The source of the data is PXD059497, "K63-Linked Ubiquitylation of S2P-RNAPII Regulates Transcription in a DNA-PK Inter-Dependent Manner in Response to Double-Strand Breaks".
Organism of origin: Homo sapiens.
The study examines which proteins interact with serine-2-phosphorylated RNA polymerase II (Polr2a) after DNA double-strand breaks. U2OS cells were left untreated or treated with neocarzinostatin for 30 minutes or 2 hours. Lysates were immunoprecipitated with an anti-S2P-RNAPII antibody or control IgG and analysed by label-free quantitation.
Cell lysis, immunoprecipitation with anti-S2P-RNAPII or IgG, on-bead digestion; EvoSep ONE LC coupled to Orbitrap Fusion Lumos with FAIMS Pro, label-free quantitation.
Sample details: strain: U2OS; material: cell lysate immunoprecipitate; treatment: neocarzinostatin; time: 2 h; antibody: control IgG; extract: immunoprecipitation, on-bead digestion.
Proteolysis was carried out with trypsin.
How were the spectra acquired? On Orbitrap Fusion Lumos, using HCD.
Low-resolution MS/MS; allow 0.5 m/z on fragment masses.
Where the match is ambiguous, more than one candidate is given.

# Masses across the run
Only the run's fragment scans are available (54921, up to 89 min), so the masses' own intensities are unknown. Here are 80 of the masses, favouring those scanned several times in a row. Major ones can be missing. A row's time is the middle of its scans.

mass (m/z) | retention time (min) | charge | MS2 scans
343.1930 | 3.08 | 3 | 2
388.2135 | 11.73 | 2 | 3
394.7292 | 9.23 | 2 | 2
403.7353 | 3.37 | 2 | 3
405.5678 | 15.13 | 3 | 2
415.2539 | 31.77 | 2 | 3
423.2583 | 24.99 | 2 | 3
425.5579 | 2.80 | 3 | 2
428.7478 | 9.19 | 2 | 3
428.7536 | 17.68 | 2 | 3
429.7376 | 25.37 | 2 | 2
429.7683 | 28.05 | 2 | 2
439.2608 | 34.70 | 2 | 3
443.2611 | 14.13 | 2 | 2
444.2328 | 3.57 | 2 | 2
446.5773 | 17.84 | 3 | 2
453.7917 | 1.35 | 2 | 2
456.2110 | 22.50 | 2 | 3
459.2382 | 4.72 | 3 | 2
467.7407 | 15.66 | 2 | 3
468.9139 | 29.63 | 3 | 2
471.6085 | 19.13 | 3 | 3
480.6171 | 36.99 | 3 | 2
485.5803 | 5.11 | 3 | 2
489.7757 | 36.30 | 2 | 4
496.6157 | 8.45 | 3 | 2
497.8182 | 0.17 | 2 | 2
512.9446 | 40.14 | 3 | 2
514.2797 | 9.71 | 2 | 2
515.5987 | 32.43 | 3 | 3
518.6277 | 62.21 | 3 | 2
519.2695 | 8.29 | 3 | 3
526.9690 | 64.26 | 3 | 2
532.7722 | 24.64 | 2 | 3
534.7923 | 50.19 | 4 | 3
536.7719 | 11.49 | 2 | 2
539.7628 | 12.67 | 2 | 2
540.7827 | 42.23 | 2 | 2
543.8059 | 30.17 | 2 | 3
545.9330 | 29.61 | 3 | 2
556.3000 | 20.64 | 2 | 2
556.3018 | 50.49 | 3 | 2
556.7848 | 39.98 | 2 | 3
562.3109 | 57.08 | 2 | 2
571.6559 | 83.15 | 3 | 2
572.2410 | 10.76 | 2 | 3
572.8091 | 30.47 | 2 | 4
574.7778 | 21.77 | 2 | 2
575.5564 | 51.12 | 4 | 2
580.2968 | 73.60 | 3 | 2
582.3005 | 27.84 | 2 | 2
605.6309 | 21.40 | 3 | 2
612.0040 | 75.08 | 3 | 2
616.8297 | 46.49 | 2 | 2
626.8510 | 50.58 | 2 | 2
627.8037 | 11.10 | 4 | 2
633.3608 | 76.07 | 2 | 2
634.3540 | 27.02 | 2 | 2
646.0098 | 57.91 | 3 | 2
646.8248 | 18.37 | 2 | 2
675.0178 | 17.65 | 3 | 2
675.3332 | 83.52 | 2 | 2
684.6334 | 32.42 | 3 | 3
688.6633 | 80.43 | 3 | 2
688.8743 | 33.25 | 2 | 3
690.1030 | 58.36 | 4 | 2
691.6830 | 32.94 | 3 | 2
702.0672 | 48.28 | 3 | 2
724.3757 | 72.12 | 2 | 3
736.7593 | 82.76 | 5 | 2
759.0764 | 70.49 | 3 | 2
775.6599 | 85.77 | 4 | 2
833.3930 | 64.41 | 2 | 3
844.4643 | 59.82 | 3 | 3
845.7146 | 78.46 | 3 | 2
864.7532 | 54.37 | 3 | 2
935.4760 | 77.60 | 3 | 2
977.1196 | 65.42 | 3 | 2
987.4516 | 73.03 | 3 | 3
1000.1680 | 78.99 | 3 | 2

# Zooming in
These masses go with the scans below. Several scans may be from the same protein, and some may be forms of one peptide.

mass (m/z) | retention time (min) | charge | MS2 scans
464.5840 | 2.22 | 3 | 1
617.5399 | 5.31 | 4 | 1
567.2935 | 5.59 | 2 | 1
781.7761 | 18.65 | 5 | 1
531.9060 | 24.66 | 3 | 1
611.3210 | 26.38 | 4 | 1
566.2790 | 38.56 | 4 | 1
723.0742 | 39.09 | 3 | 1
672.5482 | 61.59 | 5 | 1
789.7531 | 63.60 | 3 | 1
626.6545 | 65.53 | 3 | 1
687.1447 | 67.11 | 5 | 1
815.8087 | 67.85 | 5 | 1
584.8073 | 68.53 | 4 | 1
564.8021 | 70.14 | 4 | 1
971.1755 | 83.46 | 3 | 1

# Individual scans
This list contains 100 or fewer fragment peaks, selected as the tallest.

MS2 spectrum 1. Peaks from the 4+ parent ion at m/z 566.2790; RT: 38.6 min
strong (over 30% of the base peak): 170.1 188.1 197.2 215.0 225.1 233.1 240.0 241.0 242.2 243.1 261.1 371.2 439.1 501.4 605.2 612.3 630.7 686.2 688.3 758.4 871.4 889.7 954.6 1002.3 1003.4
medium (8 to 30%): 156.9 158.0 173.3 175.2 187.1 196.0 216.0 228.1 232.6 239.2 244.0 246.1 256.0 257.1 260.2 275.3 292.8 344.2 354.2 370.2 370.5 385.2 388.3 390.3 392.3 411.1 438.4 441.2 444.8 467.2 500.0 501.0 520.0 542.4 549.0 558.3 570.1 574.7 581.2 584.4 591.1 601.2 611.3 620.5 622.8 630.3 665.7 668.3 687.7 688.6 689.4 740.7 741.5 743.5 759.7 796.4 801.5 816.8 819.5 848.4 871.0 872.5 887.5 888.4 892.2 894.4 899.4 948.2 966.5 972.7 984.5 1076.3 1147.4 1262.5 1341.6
Possible sequences:
* GGQLEEEEKFLNAESYYKK, 99%
Protein: Tetratricopeptide repeat protein 14 (TTC14, Q96N46)
Peak identities:
215.0  a3
225.1  b3-H2O
257.1  y2-H2O
275.3  y2
444.8  y7++
467.2  b5-H2O
501.0  b9++
558.3  y9++
601.2  y4
630.7  b11++
687.7  b12++
688.3  y5
888.4  y7
889.7  y14++
1002.3  y8
1147.4  b10
1262.5  y10

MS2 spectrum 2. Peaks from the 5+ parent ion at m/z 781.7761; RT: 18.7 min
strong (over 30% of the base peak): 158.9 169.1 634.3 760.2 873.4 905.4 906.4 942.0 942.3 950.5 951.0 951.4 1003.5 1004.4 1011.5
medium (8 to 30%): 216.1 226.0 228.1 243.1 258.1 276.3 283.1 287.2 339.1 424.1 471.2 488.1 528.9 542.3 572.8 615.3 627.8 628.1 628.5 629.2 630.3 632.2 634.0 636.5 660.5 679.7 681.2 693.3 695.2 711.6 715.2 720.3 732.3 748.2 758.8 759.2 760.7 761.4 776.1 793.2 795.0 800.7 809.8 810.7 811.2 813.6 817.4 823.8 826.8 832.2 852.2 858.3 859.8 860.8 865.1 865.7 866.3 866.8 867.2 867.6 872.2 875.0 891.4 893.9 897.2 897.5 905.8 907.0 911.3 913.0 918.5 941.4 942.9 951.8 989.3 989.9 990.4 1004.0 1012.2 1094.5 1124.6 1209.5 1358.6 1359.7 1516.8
Possible sequences:
* ASSNQIDQNRKDEC(cam)YPVPANTSASFLNHKQEVEK, 99%
Protein: Tetratricopeptide repeat protein 14 (TTC14, Q96N46)
Peak identities:
158.9  b2
228.1  b3-H2O
258.1  y2-H2O
276.3  y2
488.1  b5
632.2  y5
634.3  y17+++
760.2  y6
823.8  b14++
897.5  y7
905.4  b15++
950.5  y17++
1003.5  b17++
1011.5  y8
1124.6  y9
1358.6  y11
1359.7  y11 isotope
1516.8  y13

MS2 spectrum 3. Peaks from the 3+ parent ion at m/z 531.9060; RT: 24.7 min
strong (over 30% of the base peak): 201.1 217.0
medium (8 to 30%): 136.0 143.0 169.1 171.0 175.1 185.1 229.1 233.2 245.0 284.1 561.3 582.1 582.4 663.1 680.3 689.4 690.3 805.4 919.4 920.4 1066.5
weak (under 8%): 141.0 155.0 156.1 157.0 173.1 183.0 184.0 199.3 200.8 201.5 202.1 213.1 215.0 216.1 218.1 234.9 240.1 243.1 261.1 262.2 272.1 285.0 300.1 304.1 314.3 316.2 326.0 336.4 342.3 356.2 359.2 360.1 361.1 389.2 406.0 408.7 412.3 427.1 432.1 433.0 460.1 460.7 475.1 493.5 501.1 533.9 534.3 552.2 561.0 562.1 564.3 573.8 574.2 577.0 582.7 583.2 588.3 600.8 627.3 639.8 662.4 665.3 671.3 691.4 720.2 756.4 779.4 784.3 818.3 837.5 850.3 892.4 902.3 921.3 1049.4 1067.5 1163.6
Possible sequences:
* DLSDPFNDEEKER, 99%
Protein: Ubinuclein-1 (UBN1, Q9NPG3)
Peak identities:
175.1  y1
201.1  a2
217.0  y3++
229.1  b2
304.1  y2
316.2  b3
561.3  y4
562.1  y4 isotope
582.4  y9++
639.8  y10++
690.3  y5
805.4  y6
919.4  y7
920.4  y7 isotope
1066.5  y8
1067.5  y8 isotope
1163.6  y9

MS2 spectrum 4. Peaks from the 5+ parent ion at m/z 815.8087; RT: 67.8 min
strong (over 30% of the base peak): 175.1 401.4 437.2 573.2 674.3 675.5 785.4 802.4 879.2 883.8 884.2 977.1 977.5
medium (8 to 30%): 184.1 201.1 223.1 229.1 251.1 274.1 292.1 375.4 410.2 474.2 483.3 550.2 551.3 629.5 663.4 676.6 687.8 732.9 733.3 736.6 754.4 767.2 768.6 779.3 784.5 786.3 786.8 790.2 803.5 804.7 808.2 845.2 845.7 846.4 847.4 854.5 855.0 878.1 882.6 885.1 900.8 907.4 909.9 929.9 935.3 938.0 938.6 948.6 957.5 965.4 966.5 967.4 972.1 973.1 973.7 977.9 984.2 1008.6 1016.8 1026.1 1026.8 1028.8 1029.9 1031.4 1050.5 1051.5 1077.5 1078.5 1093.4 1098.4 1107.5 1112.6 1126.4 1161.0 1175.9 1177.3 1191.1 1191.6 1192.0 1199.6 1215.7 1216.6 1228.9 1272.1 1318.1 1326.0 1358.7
Possible sequences:
* DIAHLEITALC(cam)PLRDVPSHSNHGDPLSYYQTGDIIR via the M+1 peak, 90%
Protein: Tetratricopeptide repeat protein 14 (TTC14, Q96N46)
Peak identities:
175.1  y1
201.1  a2 or y3++
229.1  b2
401.4  y3
437.2  b4
550.2  b5
573.2  y5
674.3  y6
802.4  y7
803.5  y7 isotope
883.8  b24+++
965.4  y8
1077.5  b10
1215.7  y10
1216.6  y10 isotope

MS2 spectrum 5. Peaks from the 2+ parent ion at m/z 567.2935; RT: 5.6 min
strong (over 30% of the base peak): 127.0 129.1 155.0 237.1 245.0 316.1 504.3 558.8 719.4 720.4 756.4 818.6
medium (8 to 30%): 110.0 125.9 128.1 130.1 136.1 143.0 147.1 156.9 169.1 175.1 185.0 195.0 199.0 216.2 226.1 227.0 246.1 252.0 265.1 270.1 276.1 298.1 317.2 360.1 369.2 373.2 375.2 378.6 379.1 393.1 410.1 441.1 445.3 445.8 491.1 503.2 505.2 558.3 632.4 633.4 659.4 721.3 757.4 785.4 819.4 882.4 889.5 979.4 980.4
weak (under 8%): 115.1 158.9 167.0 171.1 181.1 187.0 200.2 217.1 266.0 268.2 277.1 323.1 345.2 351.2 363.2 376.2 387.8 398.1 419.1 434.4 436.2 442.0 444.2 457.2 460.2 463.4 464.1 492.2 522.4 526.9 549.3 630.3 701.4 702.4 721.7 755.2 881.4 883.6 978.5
Possible sequences:
* EDAVSKEVTR, 99%
Protein: Translocon-associated protein subunit gamma (SSR3, Q9UNL2)
Peak identities:
175.1  y1
245.0  b2
276.1  y2
298.1  b3-H2O
316.1  b3
375.2  y3
376.2  y3 isotope
445.3  y8++
504.3  y4
505.2  y4 isotope
558.8  prec-H2O++
630.3  b6
632.4  y5
633.4  y5 isotope
701.4  y6-H2O
719.4  y6
720.4  y6 isotope
818.6  y7
819.4  y7 isotope
889.5  y8

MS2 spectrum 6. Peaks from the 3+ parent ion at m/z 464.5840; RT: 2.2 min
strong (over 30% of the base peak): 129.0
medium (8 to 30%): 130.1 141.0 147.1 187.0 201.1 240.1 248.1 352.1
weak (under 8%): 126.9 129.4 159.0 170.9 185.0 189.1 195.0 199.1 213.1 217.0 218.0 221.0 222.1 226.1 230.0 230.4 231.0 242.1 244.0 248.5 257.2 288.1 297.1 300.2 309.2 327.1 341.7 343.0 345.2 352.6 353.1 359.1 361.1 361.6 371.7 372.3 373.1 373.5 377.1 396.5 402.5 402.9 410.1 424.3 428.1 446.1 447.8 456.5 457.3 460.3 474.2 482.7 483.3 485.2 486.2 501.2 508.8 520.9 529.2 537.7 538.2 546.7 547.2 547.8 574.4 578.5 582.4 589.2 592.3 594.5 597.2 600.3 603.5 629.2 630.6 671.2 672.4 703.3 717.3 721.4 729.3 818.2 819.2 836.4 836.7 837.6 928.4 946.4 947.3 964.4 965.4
Possible sequences:
* ADLKKDEKSETK, 99%
Protein: Translocation protein SEC62 (SEC62, Q99442)
Peak identities:
129.0  y1-H2O
147.1  y1
159.0  a2
187.0  b2
248.1  y2
352.1  y6-H2O++
361.1  y6++
377.1  y3
428.1  b4
446.1  y4-H2O
482.7  y8++
546.7  y9++
592.3  y5
671.2  b6
672.4  b6 isotope
721.4  y6
836.4  y7
928.4  b8
964.4  y8
965.4  y8 isotope

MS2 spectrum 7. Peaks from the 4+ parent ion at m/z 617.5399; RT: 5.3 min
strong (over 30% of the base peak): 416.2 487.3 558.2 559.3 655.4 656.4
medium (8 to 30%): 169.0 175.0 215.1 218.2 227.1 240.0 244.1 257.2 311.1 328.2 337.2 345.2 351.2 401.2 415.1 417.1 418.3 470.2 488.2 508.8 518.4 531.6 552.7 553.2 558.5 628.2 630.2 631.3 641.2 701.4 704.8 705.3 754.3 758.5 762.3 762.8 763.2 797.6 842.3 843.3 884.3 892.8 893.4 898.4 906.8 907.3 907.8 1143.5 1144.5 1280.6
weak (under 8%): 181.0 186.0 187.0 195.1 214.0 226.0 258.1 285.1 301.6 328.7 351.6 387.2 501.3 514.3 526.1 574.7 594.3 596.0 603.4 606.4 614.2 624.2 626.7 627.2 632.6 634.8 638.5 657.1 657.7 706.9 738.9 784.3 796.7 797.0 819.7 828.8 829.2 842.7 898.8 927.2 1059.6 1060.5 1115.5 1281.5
Possible sequences:
* SRKEEAGAGEQHQDC(cam)EPAAAAVR, 99%
Protein: Ubinuclein-1 (UBN1, Q9NPG3)
Peak identities:
175.0  y1
226.0  b2-H2O
227.1  b2-NH3
244.1  b2
257.2  y2-NH3
328.2  y7++ or y3-NH3
345.2  y3
351.2  b6++
415.1  b8++
416.2  y4
417.1  y4 isotope
470.2  y5-NH3 or b13+++
487.3  y5
488.2  y5 isotope
501.3  b4
558.2  y6
594.3  y11++
630.2  b5
641.2  b12++
655.4  y7
656.4  y7 isotope
701.4  b6
704.8  b13++
758.5  b7
762.3  b14++
784.3  y8
842.3  b15++
906.8  b16++
1059.6  y10
1143.5  b11
1280.6  b12
1281.5  b12 isotope

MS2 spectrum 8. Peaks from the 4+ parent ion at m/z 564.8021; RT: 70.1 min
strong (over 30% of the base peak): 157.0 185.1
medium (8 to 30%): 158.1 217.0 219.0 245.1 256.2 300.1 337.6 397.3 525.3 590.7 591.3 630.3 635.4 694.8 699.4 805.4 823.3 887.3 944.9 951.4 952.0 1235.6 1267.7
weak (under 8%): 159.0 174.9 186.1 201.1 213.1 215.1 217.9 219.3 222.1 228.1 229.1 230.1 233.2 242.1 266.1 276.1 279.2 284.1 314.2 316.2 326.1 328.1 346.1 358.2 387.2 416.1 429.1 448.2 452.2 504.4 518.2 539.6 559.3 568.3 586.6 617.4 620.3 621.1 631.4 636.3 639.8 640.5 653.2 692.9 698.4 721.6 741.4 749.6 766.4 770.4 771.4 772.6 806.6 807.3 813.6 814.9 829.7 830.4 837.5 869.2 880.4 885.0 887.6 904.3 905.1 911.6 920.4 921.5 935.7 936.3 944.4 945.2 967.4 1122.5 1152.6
Possible sequences:
* ALALDETFKDAEDALQKLHK, 99%
Protein: Tetratricopeptide repeat protein 14 (TTC14, Q96N46)
Peak identities:
157.0  a2
185.1  b2
256.2  b3
397.3  y3
525.3  y4
630.3  y16+++
635.4  y5-H2O
766.4  y6
837.5  y7
887.3  y15++
944.9  y16++
1152.6  y10
1267.7  y11

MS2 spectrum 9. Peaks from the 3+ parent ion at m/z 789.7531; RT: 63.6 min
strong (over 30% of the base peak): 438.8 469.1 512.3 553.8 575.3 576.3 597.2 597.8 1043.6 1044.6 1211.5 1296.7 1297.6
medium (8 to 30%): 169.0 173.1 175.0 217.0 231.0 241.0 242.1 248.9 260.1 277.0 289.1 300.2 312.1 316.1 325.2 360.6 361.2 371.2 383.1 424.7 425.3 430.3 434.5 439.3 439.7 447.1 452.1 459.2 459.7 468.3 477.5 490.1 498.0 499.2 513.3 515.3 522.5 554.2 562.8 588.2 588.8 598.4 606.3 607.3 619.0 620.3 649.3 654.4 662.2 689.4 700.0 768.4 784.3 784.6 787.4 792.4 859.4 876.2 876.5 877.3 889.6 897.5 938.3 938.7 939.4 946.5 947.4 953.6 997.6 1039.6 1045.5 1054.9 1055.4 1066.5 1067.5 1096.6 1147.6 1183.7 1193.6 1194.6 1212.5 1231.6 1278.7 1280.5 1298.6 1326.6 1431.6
Possible sequences:
* (ac)-SEPHRVQFTSLPGSLNPAFLK, 99%
Protein: Ubinuclein-1 (UBN1, Q9NPG3)
Peak identities:
241.0  b2-H2O
260.1  y2
325.2  b5++
438.8  b7++
512.3  b8++
522.5  y10++
562.8  b9++
575.3  y5
576.3  y5 isotope
597.2  b10-H2O++
606.3  b10++
649.3  b5
689.4  y6
859.4  b7-NH3
889.6  y8
938.3  y17++
946.5  y9
1043.6  y10
1044.6  y10 isotope
1211.5  b10
1212.5  b10 isotope

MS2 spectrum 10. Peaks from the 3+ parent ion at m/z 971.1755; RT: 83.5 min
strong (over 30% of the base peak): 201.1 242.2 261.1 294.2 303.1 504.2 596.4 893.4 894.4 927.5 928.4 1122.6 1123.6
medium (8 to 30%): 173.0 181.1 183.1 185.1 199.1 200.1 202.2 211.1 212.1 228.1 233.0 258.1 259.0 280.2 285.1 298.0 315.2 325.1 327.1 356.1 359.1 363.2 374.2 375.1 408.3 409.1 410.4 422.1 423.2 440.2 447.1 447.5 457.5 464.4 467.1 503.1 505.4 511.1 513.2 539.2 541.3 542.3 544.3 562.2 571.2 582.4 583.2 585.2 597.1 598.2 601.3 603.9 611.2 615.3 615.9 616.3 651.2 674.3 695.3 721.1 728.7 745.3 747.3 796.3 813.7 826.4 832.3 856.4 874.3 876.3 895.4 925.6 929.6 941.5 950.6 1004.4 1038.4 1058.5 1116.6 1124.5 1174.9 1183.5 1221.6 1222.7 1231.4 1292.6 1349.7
Possible sequences:
* EMLKLLDFGSLSNLQVTQPTVGMNFK via the M+1 peak, 98%
Protein: Small ribosomal subunit protein eS17 (RPS17, P08708)
Peak identities:
261.1  b2
294.2  y2
374.2  b3
408.3  y3
539.2  y4
596.4  y5
615.3  b5
695.3  y6
796.3  y7
893.4  y8
894.4  y8 isotope
1004.4  y9-NH3
1058.5  b19++
1122.6  y10
1221.6  y11
1349.7  y12

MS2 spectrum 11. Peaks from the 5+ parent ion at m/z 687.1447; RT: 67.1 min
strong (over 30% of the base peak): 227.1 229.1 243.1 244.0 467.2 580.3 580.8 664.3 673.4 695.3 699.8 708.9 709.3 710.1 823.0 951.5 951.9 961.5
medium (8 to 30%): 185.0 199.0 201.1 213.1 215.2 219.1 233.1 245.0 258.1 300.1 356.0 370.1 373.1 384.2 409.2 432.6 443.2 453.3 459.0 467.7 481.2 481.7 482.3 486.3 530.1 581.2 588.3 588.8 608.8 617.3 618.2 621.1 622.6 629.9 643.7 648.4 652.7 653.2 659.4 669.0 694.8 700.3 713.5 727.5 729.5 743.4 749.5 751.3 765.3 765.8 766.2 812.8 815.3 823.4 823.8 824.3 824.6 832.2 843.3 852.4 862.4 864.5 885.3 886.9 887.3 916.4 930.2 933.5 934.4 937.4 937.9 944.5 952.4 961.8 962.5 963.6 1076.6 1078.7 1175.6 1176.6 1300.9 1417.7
Possible sequences:
* ERRDNYVPEVSALDQEIIEVDPDTKEMLK, 99%
Protein: Small ribosomal subunit protein eS17 (RPS17, P08708)
Peak identities:
258.1  a2
467.2  b7++
580.3  b9++
629.9  b10++
648.4  y5
673.4  b11++
708.9  b12++
749.5  y6
823.0  b14++
864.5  y7
887.3  b15++
916.4  b7-NH3
933.5  b7
944.5  y8-NH3
951.5  b16++
961.5  y8
1076.6  y9
1175.6  y10
1176.6  y10 isotope
1417.7  y12

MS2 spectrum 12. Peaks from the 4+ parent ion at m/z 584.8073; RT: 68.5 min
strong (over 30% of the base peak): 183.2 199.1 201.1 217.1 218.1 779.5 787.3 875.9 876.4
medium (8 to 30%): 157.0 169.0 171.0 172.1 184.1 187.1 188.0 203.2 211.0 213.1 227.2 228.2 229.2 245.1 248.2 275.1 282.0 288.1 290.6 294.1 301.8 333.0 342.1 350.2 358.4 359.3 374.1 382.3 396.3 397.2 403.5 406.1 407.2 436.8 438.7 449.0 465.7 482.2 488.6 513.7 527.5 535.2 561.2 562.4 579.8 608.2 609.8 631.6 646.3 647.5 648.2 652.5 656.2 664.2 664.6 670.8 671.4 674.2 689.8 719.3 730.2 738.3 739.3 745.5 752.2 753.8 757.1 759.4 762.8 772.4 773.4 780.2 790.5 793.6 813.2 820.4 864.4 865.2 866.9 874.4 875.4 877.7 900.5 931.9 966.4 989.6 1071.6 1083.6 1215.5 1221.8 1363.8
Possible sequences:
* EVMLILIREFQSPDEEMKK via the M+1 peak, 99%
Protein: Splicing factor 3B subunit 1 (SF3B1, O75533)
Peak identities:
201.1  a2
229.2  b2
275.1  y2
406.1  y3
535.2  y4
646.3  y5-H2O
664.2  y5
779.5  y6
875.9  y14++
876.4  y7

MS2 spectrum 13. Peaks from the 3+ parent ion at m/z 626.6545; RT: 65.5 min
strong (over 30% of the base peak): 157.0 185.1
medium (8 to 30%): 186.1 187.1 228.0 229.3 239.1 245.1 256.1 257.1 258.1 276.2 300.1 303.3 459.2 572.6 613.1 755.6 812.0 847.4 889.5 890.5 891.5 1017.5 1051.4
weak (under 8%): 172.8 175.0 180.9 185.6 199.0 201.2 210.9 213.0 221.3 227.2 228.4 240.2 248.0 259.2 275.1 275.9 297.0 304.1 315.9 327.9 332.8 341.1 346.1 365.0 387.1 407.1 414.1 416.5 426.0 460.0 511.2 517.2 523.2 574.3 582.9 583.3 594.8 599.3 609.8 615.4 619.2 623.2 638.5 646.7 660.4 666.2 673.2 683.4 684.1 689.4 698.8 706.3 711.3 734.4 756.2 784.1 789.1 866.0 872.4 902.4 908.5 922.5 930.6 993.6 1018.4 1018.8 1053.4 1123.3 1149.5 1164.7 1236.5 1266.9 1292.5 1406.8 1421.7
Relative to scan 8, this peptide measures about 378.24 Da lighter. The peaks in common include that scan's b2 and b3. Shifted by that mass, divided by the ion's charge: that scan's y7 to 459.2 (y4 here), y11 to 889.5 (y8 here), y16++ to 755.6 (y13++ here).
Possible sequences:
* ALALDETFKDAEDALQK, 99%
Protein: Tetratricopeptide repeat protein 14 (TTC14, Q96N46)
Peak identities:
157.0  a2
185.1  b2
228.0  a3
239.1  b3-NH3
256.1  b3
258.1  y2-NH3
275.1  y2
459.2  y4
574.3  y5
582.9  y10++
755.6  y13++
812.0  y14++
847.4  y15++
889.5  y8
890.5  y8 isotope
1017.5  y9
1018.4  y9 isotope
1164.7  y10

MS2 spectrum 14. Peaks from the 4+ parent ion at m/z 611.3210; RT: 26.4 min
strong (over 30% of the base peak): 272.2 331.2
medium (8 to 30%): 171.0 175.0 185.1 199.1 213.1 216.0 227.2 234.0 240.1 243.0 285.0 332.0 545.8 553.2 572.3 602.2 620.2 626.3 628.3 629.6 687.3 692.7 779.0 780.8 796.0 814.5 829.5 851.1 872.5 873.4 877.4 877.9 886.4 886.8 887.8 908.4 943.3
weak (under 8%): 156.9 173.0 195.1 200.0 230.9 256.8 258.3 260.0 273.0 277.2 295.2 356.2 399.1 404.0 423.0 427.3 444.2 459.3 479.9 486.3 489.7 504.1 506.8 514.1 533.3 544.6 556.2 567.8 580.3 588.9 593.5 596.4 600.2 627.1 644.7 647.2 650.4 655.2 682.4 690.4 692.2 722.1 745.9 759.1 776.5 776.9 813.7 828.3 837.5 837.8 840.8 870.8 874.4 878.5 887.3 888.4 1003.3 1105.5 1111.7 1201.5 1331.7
Possible sequences:
* LGNDFHTNKRVC(cam)EEIAIIPSK via the M+1 peak, 98%
Protein: Small ribosomal subunit protein eS17 (RPS17, P08708)
Peak identities:
171.0  b2
216.0  y2-H2O
234.0  y2
285.0  b3
331.2  y3
444.2  y4
553.2  y14+++
580.3  y10++
628.3  y6
851.1  b14++
943.3  b16++

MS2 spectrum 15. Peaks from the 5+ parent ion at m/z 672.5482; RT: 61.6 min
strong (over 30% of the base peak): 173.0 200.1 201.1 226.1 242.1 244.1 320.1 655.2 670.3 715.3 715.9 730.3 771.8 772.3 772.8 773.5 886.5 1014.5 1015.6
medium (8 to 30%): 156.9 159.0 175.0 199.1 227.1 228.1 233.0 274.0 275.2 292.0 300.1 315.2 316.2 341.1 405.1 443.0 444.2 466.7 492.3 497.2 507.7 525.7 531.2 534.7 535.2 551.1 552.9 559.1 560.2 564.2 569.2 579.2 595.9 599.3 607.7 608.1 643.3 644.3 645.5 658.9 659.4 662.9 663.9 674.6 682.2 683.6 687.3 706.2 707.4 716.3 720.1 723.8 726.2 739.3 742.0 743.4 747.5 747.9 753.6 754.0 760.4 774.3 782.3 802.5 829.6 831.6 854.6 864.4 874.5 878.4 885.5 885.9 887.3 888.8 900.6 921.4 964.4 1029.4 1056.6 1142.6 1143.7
Possible sequences:
* IQQIEMSTSFKM(ox)FLDNWNIQTALWLKR via the M+1 peak, 30%
* IQQIEM(ox)STSFKMFLDNWNIQTALWLKR via the M+1 peak, 15%
The peaks do not settle the modification site.
Protein: Membrane-bound glycerophospholipid O-acyltransferase 2 (MBOAT2, Q6ZWT7), if the peptide is right
Peak identities (best match):
159.0  Imm-W
175.0  y1
242.1  b2
715.3  y5
743.4  b6
771.8  y12++
829.6  y13++
885.9  y14++

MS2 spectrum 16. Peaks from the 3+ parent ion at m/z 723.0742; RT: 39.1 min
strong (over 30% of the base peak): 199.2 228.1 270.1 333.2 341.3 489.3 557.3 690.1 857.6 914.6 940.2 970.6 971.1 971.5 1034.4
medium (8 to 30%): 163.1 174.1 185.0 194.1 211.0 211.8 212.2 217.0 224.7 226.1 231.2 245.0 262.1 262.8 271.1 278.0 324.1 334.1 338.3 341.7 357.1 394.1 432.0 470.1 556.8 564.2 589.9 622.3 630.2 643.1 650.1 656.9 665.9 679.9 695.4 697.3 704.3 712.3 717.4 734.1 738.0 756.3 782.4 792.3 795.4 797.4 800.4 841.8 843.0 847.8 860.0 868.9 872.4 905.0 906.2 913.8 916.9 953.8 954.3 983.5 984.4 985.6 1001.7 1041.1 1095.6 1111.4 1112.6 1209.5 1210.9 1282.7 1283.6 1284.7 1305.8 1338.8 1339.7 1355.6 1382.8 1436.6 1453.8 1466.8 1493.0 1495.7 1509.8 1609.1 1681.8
Possible sequences:
* VKLINELNEREVQLGVADK, 99%
Protein: RNA-binding motif protein, X-linked 2 (RBMX2, Q9Y388)
Peak identities:
228.1  b2 or b4++
262.1  y2
333.2  y3
341.3  b3
489.3  y5
622.3  y11++
690.1  y18+++
697.3  b6
712.3  y7-H2O
717.4  prec-H2O+++
800.4  y14++
857.6  y15++
868.9  b15++
953.8  b17++
970.6  y17++
1034.4  y18++
1338.8  b11

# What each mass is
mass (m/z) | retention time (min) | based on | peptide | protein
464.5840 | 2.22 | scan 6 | ADLKKDEKSETK | SEC62
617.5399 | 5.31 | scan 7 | SRKEEAGAGEQHQDC(cam)EPAAAAVR | UBN1
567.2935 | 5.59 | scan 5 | EDAVSKEVTR | SSR3
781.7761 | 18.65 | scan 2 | ASSNQIDQNRKDEC(cam)YPVPANTSASFLNHKQEVEK | TTC14
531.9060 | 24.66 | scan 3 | DLSDPFNDEEKER | UBN1
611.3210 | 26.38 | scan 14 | LGNDFHTNKRVC(cam)EEIAIIPSK via the M+1 peak | RPS17
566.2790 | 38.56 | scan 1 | GGQLEEEEKFLNAESYYKK | TTC14
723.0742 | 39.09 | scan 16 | VKLINELNEREVQLGVADK | RBMX2
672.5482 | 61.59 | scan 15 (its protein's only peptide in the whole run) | IQQIEMSTSFKM(ox)FLDNWNIQTALWLKR via the M+1 peak (only a guess) | MBOAT2, if the peptide is right (rests on one peptide)
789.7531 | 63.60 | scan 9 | (ac)-SEPHRVQFTSLPGSLNPAFLK | UBN1
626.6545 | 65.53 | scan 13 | ALALDETFKDAEDALQK | TTC14
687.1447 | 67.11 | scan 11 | ERRDNYVPEVSALDQEIIEVDPDTKEMLK | RPS17
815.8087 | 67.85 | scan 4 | DIAHLEITALC(cam)PLRDVPSHSNHGDPLSYYQTGDIIR via the M+1 peak | TTC14
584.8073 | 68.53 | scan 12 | EVMLILIREFQSPDEEMKK via the M+1 peak | SF3B1
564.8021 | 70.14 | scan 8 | ALALDETFKDAEDALQKLHK | TTC14
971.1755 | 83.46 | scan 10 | EMLKLLDFGSLSNLQVTQPTVGMNFK via the M+1 peak | RPS17

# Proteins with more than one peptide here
- Scans 1, 2, 4, 8 and 13: 5 peptides of Tetratricopeptide repeat protein 14 (TTC14, Q96N46). These scans cover residues 155-190, 389-427 and 523-556 of its 770 residues.
- Scans 3, 7 and 9: 3 peptides of Ubinuclein-1 (UBN1, Q9NPG3). These scans cover residues 2-22, 24-46 and 86-98 of its 1134 residues.
- Scans 10, 11 and 14: 3 peptides of Small ribosomal subunit protein eS17 (RPS17, P08708). These scans cover residues 24-44 and 79-129 of its 135 residues.